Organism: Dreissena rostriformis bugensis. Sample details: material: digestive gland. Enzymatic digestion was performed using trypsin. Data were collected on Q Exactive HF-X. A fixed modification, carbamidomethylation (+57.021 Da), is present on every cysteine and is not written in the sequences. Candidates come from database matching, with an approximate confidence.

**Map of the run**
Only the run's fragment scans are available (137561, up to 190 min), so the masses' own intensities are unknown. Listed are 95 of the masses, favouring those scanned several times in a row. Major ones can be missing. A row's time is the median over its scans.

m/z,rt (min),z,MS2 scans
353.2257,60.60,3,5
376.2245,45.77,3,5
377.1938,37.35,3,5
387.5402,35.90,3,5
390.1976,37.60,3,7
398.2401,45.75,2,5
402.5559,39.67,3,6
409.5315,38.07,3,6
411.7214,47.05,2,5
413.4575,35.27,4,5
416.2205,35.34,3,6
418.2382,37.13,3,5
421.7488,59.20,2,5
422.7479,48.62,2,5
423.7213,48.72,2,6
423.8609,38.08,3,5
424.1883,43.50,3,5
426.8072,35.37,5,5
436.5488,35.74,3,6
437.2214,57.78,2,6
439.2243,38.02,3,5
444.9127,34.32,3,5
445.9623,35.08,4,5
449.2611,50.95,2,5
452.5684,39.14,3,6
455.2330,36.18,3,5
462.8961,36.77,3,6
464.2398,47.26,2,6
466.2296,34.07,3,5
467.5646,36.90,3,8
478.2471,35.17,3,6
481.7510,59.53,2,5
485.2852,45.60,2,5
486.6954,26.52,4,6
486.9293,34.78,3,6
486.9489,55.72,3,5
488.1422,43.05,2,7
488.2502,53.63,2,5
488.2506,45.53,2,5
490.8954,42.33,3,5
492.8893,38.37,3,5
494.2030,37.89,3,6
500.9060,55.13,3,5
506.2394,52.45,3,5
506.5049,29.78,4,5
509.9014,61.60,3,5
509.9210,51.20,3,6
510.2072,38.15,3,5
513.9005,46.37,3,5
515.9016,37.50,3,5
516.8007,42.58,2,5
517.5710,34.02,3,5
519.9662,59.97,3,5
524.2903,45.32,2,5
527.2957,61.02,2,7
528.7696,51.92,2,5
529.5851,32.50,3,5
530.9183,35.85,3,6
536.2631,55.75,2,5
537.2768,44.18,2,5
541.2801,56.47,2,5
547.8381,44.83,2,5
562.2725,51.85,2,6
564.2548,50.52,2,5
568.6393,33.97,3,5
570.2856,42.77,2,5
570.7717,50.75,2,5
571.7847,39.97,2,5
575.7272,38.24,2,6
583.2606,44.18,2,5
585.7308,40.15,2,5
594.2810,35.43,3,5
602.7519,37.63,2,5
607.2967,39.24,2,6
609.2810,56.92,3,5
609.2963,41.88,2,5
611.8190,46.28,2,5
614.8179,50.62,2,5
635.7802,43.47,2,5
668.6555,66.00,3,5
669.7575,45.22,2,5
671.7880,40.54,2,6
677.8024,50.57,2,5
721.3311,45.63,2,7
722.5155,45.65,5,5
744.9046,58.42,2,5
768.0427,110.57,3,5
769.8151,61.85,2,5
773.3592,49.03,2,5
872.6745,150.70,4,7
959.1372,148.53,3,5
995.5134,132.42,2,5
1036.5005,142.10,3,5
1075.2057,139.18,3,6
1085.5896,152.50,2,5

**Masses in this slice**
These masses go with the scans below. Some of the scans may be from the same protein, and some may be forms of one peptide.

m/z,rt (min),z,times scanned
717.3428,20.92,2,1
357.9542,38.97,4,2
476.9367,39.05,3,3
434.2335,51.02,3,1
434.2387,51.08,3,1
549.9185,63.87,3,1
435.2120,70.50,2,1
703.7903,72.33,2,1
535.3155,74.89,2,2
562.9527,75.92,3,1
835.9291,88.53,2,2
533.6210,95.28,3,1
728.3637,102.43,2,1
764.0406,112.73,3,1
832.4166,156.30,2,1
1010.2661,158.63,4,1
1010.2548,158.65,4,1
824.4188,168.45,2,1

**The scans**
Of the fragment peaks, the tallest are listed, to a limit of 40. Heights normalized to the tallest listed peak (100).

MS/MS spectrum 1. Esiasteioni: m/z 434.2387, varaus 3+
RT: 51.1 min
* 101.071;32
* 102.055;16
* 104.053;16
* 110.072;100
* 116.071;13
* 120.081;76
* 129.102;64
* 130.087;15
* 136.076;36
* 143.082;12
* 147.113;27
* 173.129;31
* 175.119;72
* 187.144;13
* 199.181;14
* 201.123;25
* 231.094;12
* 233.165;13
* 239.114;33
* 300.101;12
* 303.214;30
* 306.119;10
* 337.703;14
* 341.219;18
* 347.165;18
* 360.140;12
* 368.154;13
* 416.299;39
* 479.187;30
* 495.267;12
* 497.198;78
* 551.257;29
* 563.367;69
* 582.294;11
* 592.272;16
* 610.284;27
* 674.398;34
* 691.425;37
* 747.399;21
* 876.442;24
Peak identities:
101.071,imm. Q
102.055,imm. E
110.072,imm. H
120.081,imm. F
175.119,y1
239.114,b2
303.214,y2
337.703,y5-17^2+
360.140,internal-TEE
368.154,b3
416.299,y3
479.187,b4-18
497.198,b4
563.367,y4
592.272,b5-18
610.284,b5
674.398,y5-17
691.425,y5
Shortlist: {"HTEEIQFLKR": "very strong, 99%"}
Protein: 33 kDa inner dynein arm light chain, axonemal (DPMN_072031, A0A9D3Z8W8, Dreissena polymorpha)

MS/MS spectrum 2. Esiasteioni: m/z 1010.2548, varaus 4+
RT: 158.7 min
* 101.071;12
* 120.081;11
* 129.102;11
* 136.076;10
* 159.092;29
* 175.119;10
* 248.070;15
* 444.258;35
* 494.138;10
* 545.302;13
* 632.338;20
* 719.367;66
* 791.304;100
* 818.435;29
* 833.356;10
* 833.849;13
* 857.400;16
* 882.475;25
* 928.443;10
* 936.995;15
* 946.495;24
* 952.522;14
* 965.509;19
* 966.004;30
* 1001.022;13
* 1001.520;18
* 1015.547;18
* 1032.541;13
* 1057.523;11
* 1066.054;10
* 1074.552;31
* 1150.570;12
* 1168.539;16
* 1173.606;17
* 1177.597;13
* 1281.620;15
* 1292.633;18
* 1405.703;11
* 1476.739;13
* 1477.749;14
Peak identities:
101.071,imm. Q
159.092,imm. W
175.119,y1
444.258,y4
545.302,y5
632.338,y6
719.367,y7
818.435,y8
857.400,b8
946.495,y9
1057.523,y10-17
1074.552,y10
1173.606,y11
1477.749,y26^2+
Shortlist: {"AAQQTDEILNSILPPREWTESGQ[Deamidated]LWVQQVSSTPATR": "weak, 40%", "AAQQTDEILN[Deamidated]SILPPREWTESGQLWVQQVSSTPATR": "very weak, 35%", "AAQQTDEILNSILPPREWTESGQLWVQQVSSTPATR with an M+1 precursor": "very weak, 10%"}
Protein: 33 kDa inner dynein arm light chain, axonemal (DPMN_072031, A0A9D3Z8W8, Dreissena polymorpha)

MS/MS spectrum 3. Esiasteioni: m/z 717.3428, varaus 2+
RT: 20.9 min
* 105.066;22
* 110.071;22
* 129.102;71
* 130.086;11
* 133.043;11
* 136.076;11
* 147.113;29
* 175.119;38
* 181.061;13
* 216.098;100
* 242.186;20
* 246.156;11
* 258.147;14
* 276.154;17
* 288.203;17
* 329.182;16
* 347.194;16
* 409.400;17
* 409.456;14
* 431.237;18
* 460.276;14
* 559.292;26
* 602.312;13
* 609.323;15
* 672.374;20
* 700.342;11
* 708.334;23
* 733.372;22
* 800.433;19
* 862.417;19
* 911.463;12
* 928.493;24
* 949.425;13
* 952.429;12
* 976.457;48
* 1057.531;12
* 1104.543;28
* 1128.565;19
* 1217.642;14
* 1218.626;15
Peak identities:
175.119,y1
431.237,y3
559.292,y4
672.374,y5
708.334,prec-18^2+
800.433,y6
911.463,y7-17
928.493,y7
1057.531,y8
1128.565,y9
Shortlist: {"ASM[Oxidation]AEQQLQQQR": "very strong, 99%"}
Protein: Mitochondrial import receptor subunit TOM22 homolog (DPMN_032865, A0A9D4M4K8, Dreissena polymorpha)

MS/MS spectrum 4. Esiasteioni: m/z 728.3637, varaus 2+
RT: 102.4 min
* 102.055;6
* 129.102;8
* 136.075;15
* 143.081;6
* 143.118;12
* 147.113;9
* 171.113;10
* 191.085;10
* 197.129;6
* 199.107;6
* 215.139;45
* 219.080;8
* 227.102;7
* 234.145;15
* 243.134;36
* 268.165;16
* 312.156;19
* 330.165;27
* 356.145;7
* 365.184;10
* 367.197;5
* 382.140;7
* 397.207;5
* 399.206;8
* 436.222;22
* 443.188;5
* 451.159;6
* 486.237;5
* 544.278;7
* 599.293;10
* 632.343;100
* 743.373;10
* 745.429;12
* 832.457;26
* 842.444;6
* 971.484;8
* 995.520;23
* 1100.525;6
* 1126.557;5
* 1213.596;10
Peak identities:
102.055,imm. E
129.102,y1-18
136.075,imm. Y
143.118,internal-VA-28
147.113,y1
171.113,internal-VA
191.085,internal-SM-28
197.129,internal-PV
215.139,a2
219.080,internal-SM
234.145,y2
243.134,b2
268.165,internal-PVA
312.156,b3-18
330.165,b3
365.184,y3
382.140,internal-SMY
399.206,internal-PVAM
436.222,y4
486.237,internal-PVAMS
632.343,y6
745.429,y7
832.457,y8
995.520,y9
1126.557,y10
1213.596,y11
Shortlist: {"LESMYSIPVAMSK": "very strong, 99%"}
Protein: Uncharacterized protein (DPMN_060103, A0A9D4HFJ8, Dreissena polymorpha)

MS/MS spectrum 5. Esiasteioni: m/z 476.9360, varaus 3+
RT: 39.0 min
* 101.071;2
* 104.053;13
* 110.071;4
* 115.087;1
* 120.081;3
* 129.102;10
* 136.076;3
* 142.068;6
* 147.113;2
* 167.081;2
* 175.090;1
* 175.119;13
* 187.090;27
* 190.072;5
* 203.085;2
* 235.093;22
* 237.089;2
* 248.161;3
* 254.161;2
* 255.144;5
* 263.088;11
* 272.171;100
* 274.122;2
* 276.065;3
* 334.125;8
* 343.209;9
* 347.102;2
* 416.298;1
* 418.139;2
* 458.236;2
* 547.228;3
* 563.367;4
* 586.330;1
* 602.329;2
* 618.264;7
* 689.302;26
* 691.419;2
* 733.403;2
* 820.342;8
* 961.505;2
Relative to scan 1, the neutral mass is about 128.09 Da heavier. Recurring here: that scan's y1, y3, y4 and y5.
Peak identities:
101.071,imm. Q
110.071,imm. H
120.081,imm. F
175.119,y1
416.298,y3
563.367,y4
691.419,y5
Shortlist: {"KHTEEIQFLKR": "strong, 90%"}
Protein: 33 kDa inner dynein arm light chain, axonemal (DPMN_072031, A0A9D3Z8W8, Dreissena polymorpha)
Probable co-eluting peptide: GAVNKEVFKDPAR, charge 3, m/z 477.60; its peaks: y3 343.209, y4 458.236, y5 586.330, y6 733.403, y8 961.505

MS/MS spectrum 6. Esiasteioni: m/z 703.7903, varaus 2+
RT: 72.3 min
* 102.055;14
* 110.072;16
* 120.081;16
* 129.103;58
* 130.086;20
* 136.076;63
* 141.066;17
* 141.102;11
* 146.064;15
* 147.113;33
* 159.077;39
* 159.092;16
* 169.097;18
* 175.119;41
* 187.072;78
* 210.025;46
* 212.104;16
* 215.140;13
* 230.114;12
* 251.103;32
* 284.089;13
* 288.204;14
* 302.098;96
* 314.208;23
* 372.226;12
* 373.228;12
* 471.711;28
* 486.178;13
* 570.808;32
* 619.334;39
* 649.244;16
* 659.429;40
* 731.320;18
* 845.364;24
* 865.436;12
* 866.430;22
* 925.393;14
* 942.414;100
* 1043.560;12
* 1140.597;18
Peak identities:
102.055,imm. E
120.081,imm. F
129.103,y1-18
130.086,y1-17
136.076,imm. Y
147.113,y1
159.077,a2
187.072,b2
212.104,internal-PN
284.089,b3-18
302.098,b3
471.711,y7^2+
486.178,internal-PNCN
649.244,internal-PNCNY
731.320,y5
845.364,y6
925.393,y7-17
942.414,y7
Shortlist: {"GEDYPNCNYFK": "very strong, 99%"}
Protein: Uncharacterized protein (DPMN_060103, A0A9D4HFJ8, Dreissena polymorpha)

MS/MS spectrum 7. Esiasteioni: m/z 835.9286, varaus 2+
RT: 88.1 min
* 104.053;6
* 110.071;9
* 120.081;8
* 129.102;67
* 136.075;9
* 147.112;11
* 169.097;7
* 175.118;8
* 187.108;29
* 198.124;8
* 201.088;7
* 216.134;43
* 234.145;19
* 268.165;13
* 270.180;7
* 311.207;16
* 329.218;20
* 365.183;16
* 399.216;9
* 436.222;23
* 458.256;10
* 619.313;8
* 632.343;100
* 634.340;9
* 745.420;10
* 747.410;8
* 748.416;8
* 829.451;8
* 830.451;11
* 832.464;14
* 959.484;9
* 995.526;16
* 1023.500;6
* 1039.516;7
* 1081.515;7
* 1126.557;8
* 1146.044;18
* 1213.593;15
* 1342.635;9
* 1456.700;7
Against scan 4, this peptide measures about 215.13 Da heavier. Shared peaks include that scan's y3, y4, y6, y7, y8, y9, y10 and y11. Moved by the same mass: scan 4's b2 to 458.256 (b4 here).
Peak identities:
104.053,imm. M
129.102,y1-18
136.075,imm. Y
147.112,y1
198.124,b2-18
216.134,b2
234.145,y2
268.165,internal-PVA
311.207,b3-18
329.218,b3
365.183,y3
436.222,y4
458.256,b4
632.343,y6
745.420,y7
832.464,y8
995.526,y9
1039.516,b9
1126.557,y10
1213.593,y11
1342.635,y12
Shortlist: {"SKLESMYSIPVAMSK": "very strong, 99%"}
Protein: Uncharacterized protein (DPMN_060103, A0A9D4HFJ8, Dreissena polymorpha)

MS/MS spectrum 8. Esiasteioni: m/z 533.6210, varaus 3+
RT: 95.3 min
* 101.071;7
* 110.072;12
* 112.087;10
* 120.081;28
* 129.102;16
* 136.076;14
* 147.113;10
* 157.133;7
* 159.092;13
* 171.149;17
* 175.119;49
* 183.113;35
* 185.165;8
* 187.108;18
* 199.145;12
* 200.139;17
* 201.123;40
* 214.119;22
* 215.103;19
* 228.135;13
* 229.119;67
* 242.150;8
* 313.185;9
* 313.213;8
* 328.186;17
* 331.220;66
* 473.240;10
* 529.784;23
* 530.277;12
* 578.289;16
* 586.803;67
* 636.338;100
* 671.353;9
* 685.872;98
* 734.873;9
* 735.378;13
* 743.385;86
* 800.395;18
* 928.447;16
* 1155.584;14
Peak identities:
101.071,imm. Q
112.087,imm. R-17
171.149,internal-VV-28
175.119,y1
187.108,internal-DV-28
199.145,internal-VV
200.139,internal-NL-28
201.123,a2
214.119,internal-VN
215.103,internal-DV
228.135,internal-NL
229.119,b2
242.150,internal-LQ
313.185,internal-VVN
328.186,b3
331.220,y2
473.240,y7^2+
529.784,y8^2+
578.289,y9-17^2+
586.803,y9^2+
636.338,y10^2+
671.353,y5-17
685.872,y11^2+
734.873,y12-17^2+
735.378,y12-17^2+ isotope
743.385,y12^2+
800.395,y6-17
928.447,y7-17
1155.584,y9-17
Shortlist: {"LDVVNLQEELDRR": "very strong, 99%"}
Protein: 33 kDa inner dynein arm light chain, axonemal (DPMN_072031, A0A9D3Z8W8, Dreissena polymorpha)

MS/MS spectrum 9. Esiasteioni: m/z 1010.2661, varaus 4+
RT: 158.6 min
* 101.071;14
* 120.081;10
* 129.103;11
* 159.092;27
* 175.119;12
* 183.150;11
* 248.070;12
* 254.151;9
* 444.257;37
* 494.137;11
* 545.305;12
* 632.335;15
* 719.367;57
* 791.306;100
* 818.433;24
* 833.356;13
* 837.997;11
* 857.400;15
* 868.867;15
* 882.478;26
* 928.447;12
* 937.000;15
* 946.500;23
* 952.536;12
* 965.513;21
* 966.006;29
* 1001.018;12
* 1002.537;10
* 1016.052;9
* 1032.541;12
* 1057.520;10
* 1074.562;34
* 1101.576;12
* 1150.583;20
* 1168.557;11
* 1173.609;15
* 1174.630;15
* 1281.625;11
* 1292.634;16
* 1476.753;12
Peak identities:
101.071,imm. Q
159.092,imm. W
175.119,y1
444.257,y4
545.305,y5
632.335,y6
719.367,y7
818.433,y8
857.400,b8
946.500,y9
1057.520,y10-17
1074.562,y10
1173.609,y11
1476.753,b14-18
Shortlist: {"AAQQTDEILNSILPPREWTESGQLWVQQVSSTPATR with an M+1 precursor": "strong, 85%"}
Protein: 33 kDa inner dynein arm light chain, axonemal (DPMN_072031, A0A9D3Z8W8, Dreissena polymorpha)

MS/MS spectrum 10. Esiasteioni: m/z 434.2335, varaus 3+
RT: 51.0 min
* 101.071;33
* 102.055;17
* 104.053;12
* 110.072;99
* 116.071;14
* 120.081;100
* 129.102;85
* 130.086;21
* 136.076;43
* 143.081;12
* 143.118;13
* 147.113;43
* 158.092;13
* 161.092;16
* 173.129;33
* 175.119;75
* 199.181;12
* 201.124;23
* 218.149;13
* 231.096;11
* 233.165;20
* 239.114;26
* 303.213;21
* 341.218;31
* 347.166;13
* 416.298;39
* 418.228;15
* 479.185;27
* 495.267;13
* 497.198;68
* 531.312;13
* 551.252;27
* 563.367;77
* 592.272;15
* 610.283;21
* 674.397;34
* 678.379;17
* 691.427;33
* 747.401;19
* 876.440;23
The same precursor as scan 1 and at about the same time. Recurring here: scan 1's b2, b4, b5, y1, y2, y3, y4 and y5.
Peak identities:
101.071,imm. Q
102.055,imm. E
110.072,imm. H
120.081,imm. F
158.092,y1-17
175.119,y1
231.096,internal-TE
239.114,b2
303.213,y2
416.298,y3
479.185,b4-18
497.198,b4
563.367,y4
592.272,b5-18
610.283,b5
674.397,y5-17
691.427,y5
Shortlist: {"HTEEIQFLKR": "strong, 90%"}
Protein: 33 kDa inner dynein arm light chain, axonemal (DPMN_072031, A0A9D3Z8W8, Dreissena polymorpha)

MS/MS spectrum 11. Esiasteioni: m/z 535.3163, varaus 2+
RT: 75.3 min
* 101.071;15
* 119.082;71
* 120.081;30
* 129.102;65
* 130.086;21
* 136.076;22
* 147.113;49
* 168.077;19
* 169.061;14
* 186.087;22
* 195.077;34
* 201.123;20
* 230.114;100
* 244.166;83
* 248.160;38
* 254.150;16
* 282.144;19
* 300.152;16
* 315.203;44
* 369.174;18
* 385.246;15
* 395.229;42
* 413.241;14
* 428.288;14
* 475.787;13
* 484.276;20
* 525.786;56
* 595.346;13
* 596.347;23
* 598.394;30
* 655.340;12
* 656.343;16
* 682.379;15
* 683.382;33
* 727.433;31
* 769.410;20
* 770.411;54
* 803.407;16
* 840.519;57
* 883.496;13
Peak identities:
101.071,imm. Q
129.102,y1-18
130.086,y1-17
147.113,y1
230.114,b2
244.166,y2
315.203,y3
413.241,internal-LEGI
428.288,y4
475.787,y9-18^2+
598.394,y6
727.433,y7
840.519,y8
Shortlist: {"TQLEGIIAPK": "very strong, 99%"}
Protein: 33 kDa inner dynein arm light chain, axonemal (DPMN_072031, A0A9D3Z8W8, Dreissena polymorpha)

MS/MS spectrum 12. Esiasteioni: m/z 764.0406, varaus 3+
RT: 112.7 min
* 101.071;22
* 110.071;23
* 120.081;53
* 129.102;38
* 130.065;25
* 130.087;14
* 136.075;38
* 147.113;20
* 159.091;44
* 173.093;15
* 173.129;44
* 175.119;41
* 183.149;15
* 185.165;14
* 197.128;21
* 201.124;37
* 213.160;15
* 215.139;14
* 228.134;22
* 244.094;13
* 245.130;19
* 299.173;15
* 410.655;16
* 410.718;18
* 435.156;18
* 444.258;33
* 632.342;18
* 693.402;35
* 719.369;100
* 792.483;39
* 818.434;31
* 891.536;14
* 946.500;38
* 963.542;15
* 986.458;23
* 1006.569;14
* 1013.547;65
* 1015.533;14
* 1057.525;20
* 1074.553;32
Peak identities:
101.071,imm. Q
159.091,imm. W
175.119,y1
299.173,internal-GQL
444.258,y4
632.342,y6
719.369,y7
818.434,y8
946.500,y9
1057.525,y10-17
1074.553,y10
Shortlist: {"EWTESGQLWVQQVSSTPATR": "strong, 90%"}
Protein: 33 kDa inner dynein arm light chain, axonemal (DPMN_072031, A0A9D3Z8W8, Dreissena polymorpha)

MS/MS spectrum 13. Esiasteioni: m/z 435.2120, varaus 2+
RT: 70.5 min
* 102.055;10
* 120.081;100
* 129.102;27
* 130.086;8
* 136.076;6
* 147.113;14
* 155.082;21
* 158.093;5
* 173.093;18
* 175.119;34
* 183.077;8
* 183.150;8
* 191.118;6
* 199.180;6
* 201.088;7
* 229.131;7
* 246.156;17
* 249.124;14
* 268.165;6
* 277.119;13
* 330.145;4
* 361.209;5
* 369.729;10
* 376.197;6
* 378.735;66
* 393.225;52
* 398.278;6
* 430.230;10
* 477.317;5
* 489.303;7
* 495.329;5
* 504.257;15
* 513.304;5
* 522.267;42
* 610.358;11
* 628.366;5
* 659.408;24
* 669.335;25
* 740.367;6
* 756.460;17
Peak identities:
102.055,a1
120.081,imm. F
158.093,y1-17
173.093,a2
175.119,y1
183.077,b2-18
201.088,b2
229.131,y2-17
246.156,y2
249.124,internal-FE-28
277.119,internal-FE
330.145,b3-18
376.197,y3-17
393.225,y3
504.257,y4-18
522.267,y4
669.335,y5
740.367,y6
Shortlist: {"EAFEFAR": "very strong, 99%"}
Protein: Fe2OG dioxygenase domain-containing protein (DPMN_072145, A0A9D4BW99, Dreissena polymorpha)

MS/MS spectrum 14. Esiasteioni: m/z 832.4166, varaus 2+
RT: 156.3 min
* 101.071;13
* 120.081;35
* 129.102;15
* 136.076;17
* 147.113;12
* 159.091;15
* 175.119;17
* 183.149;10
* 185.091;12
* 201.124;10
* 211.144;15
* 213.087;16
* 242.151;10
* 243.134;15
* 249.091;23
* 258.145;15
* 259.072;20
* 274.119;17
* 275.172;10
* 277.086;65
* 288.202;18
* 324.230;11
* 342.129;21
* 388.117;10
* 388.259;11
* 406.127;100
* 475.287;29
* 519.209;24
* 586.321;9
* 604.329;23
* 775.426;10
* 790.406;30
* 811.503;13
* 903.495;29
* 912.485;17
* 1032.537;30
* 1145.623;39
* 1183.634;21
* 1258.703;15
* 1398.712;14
Peak identities:
101.071,imm. Q
129.102,y1-18
147.113,y1
159.091,imm. W
201.124,internal-SL
213.087,b2-64
242.151,internal-LQ
243.134,internal-EI
249.091,a2
258.145,y2-17
259.072,b2-18
275.172,y2
277.086,b2
342.129,b3-64
388.117,b3-18
388.259,y3
406.127,b3
475.287,y4
519.209,b4
586.321,y5-18
604.329,y5
790.406,y6
903.495,y7
1032.537,y8
1145.623,y9
1258.703,y10
Shortlist: {"M[Oxidation]EEILELWESLQK": "very strong, 99%"}
Protein: Uncharacterized protein (DPMN_155741, A0A9D4FNG2, Dreissena polymorpha)

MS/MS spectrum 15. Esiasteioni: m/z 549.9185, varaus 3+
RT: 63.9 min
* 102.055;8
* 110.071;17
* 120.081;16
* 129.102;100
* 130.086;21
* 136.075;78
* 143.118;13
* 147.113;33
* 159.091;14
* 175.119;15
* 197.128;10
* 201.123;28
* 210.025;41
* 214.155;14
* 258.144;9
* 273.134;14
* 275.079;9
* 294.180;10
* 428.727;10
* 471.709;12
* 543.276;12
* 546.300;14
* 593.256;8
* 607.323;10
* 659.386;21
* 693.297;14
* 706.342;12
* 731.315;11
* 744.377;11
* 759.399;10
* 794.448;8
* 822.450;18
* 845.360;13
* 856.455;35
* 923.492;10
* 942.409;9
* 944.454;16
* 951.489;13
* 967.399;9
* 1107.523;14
Compared with scan 6, this peptide measures about 241.17 Da heavier. The peaks in common include scan 6's y1, y5, y6, y7 and y7^2+. Moved by the same mass: that scan's b3 to 543.276 (b5 here).
Peak identities:
102.055,imm. E
120.081,imm. F
129.102,y1-18
130.086,y1-17
136.075,imm. Y
147.113,y1
294.180,y2
471.709,y7^2+
543.276,b5
706.342,b6
731.315,y5
845.360,y6
942.409,y7
Shortlist: {"IKGEDYPNCNYFK": "very strong, 99%"}
Protein: Uncharacterized protein (DPMN_060103, A0A9D4HFJ8, Dreissena polymorpha)

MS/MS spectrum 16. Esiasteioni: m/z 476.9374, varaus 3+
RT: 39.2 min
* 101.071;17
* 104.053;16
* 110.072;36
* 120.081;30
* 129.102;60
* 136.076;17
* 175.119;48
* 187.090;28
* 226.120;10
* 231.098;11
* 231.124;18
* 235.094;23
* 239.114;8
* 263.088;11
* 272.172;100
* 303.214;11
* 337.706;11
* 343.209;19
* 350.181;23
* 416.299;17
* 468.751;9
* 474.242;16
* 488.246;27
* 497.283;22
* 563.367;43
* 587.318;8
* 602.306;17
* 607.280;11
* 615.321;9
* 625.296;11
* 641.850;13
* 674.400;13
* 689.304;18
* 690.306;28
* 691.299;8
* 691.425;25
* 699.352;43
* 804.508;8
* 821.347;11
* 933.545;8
Same precursor as scan 5 and at about the same time. Recurring here: scan 5's y1, y3, y4 and y5.
Peak identities:
101.071,imm. Q
110.072,imm. H
120.081,imm. F
175.119,y1
303.214,y2
337.706,y5-17^2+
350.181,b3-17
416.299,y3
563.367,y4
607.280,b5-18
625.296,b5
641.850,y10-18^2+
674.400,y5-17
691.425,y5
804.508,y6
933.545,y7
Shortlist: {"KHTEEIQFLKR": "very strong, 99%"}
Protein: 33 kDa inner dynein arm light chain, axonemal (DPMN_072031, A0A9D3Z8W8, Dreissena polymorpha)

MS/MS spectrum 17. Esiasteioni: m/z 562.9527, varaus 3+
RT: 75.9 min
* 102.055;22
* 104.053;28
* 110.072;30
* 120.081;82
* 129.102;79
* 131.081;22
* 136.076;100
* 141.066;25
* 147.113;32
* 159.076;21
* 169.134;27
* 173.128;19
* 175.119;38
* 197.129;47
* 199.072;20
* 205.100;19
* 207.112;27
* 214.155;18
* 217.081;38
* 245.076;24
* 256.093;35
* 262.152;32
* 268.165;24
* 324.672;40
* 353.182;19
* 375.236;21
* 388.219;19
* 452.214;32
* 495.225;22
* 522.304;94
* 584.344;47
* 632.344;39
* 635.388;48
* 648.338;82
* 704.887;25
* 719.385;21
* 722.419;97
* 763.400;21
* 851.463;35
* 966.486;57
Against scan 7, the neutral mass is about 15.99 Da heavier. The peaks in common include that scan's y1. Shifted by that mass: that scan's y4 to 452.214, y6 to 648.338.
Peak identities:
102.055,imm. E
104.053,imm. M
129.102,y1-18
136.076,imm. Y
147.113,y1
268.165,internal-PVA
324.672,y6^2+
388.219,y4-64
452.214,y4
495.225,internal-MYSI
584.344,y6-64
648.338,y6
Shortlist: {"SKLESMYSIPVAM[Oxidation]SK": "weak, 60%"}
Protein: Uncharacterized protein (DPMN_060103, A0A9D4HFJ8, Dreissena polymorpha), if the peptide is right

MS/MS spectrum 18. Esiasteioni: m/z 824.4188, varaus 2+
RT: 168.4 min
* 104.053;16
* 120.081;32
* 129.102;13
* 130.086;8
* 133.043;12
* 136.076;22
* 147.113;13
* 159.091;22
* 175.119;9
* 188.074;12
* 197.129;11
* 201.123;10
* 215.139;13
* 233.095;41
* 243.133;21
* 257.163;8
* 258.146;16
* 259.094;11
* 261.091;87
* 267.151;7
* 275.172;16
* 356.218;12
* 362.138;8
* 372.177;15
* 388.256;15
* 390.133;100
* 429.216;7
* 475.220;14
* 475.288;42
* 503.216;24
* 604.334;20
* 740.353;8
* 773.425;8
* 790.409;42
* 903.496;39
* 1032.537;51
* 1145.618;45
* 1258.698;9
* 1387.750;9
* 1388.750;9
Against scan 14, the neutral mass is about 16.00 Da lighter. Recurring here: scan 14's y3, y4, y5, y6, y7, y8, y9 and y10. Moved by the same mass: that scan's b2 to 261.091, b3 to 390.133, b4 to 503.216.
Peak identities:
104.053,imm. M
129.102,y1-18
130.086,y1-17
147.113,y1
159.091,imm. W
201.123,internal-SL
215.139,internal-EI-28
233.095,a2
243.133,internal-EI
257.163,y2-18
258.146,y2-17
259.094,internal-EE
261.091,b2
275.172,y2
356.218,internal-EIL
362.138,a3
372.177,internal-EEI
388.256,y3
390.133,b3
429.216,internal-ELW
475.220,a4
475.288,y4
503.216,b4
604.334,y5
790.409,y6
903.496,y7
1032.537,y8
1145.618,y9
1258.698,y10
1387.750,y11
1388.750,y11 isotope
Shortlist: {"MEEILELWESLQK": "very strong, 99%"}
Protein: Uncharacterized protein (DPMN_155741, A0A9D4FNG2, Dreissena polymorpha)

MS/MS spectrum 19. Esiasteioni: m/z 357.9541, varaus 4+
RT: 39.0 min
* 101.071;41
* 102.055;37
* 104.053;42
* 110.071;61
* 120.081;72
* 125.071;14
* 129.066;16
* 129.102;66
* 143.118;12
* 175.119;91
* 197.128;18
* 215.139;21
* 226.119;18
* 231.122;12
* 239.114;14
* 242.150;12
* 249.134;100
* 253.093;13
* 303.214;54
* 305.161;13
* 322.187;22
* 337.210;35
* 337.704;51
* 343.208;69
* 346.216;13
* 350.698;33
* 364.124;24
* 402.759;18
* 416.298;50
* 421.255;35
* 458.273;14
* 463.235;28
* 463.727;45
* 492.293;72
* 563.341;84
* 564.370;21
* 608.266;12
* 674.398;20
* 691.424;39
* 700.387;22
The same neutral mass as scan 5, in a different charge state and at about the same time. Recurring here: that scan's y1, y3 and y5.
Peak identities:
101.071,imm. Q
102.055,imm. E
110.071,imm. H
120.081,imm. F
125.071,b2-17^2+
175.119,y1
239.114,internal-HT
242.150,internal-IQ
249.134,b2-17
303.214,y2
337.704,y5-17^2+
346.216,y5^2+
402.759,y6^2+
416.298,y3
458.273,y7-18^2+
608.266,b5-17
674.398,y5-17
691.424,y5
Shortlist: {"KHTEEIQFLKR": "very strong, 99%"}
Protein: 33 kDa inner dynein arm light chain, axonemal (DPMN_072031, A0A9D3Z8W8, Dreissena polymorpha)

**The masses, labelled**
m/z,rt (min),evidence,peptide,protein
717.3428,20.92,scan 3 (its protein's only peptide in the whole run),ASM[Oxidation]AEQQLQQQR,Mitochondrial import receptor subunit TOM22 homolog (A0A9D4M4K8) (rests on one peptide)
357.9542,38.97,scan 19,KHTEEIQFLKR,"33 kDa inner dynein arm light chain, axonemal (A0A9D3Z8W8)"
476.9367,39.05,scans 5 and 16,KHTEEIQFLKR,"33 kDa inner dynein arm light chain, axonemal (A0A9D3Z8W8)"
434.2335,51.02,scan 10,HTEEIQFLKR,"33 kDa inner dynein arm light chain, axonemal (A0A9D3Z8W8)"
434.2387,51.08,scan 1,HTEEIQFLKR,"33 kDa inner dynein arm light chain, axonemal (A0A9D3Z8W8)"
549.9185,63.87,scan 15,IKGEDYPNCNYFK,Uncharacterized protein (A0A9D4HFJ8)
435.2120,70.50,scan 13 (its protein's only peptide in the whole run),EAFEFAR,Fe2OG dioxygenase domain-containing protein (A0A9D4BW99) (rests on one peptide)
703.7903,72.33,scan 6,GEDYPNCNYFK,Uncharacterized protein (A0A9D4HFJ8)
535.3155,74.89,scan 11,TQLEGIIAPK,"33 kDa inner dynein arm light chain, axonemal (A0A9D3Z8W8)"
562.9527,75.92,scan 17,SKLESMYSIPVAM[Oxidation]SK (uncertain),"Uncharacterized protein (A0A9D4HFJ8), if the peptide is right"
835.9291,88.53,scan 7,SKLESMYSIPVAMSK,Uncharacterized protein (A0A9D4HFJ8)
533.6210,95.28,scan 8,LDVVNLQEELDRR,"33 kDa inner dynein arm light chain, axonemal (A0A9D3Z8W8)"
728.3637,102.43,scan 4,LESMYSIPVAMSK,Uncharacterized protein (A0A9D4HFJ8)
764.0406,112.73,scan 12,EWTESGQLWVQQVSSTPATR,"33 kDa inner dynein arm light chain, axonemal (A0A9D3Z8W8)"
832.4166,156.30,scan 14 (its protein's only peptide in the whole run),M[Oxidation]EEILELWESLQK,Uncharacterized protein (A0A9D4FNG2) (rests on one peptide)
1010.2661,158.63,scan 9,AAQQTDEILNSILPPREWTESGQLWVQQVSSTPATR with an M+1 precursor,"33 kDa inner dynein arm light chain, axonemal (A0A9D3Z8W8)"
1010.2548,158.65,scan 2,AAQQTDEILNSILPPREWTESGQ[Deamidated]LWVQQVSSTPATR (uncertain),"33 kDa inner dynein arm light chain, axonemal (A0A9D3Z8W8)"
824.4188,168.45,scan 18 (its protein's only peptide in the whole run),MEEILELWESLQK,Uncharacterized protein (A0A9D4FNG2) (rests on one peptide)

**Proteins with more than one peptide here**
- Scans 1, 2, 5, 8, 9, 10, 11, 12, 16 and 19: 6 peptides of 33 kDa inner dynein arm light chain, axonemal (DPMN_072031, A0A9D3Z8W8, Dreissena polymorpha). These scans cover residues 60-108, 230-240 and 247-256 of its 257 residues.
- Scans 4, 6, 7 and 15: 4 peptides of Uncharacterized protein (DPMN_060103, A0A9D4HFJ8, Dreissena polymorpha). These scans cover residues 12-26 and 106-118 of its 148 residues. Scan 17 may belong here too.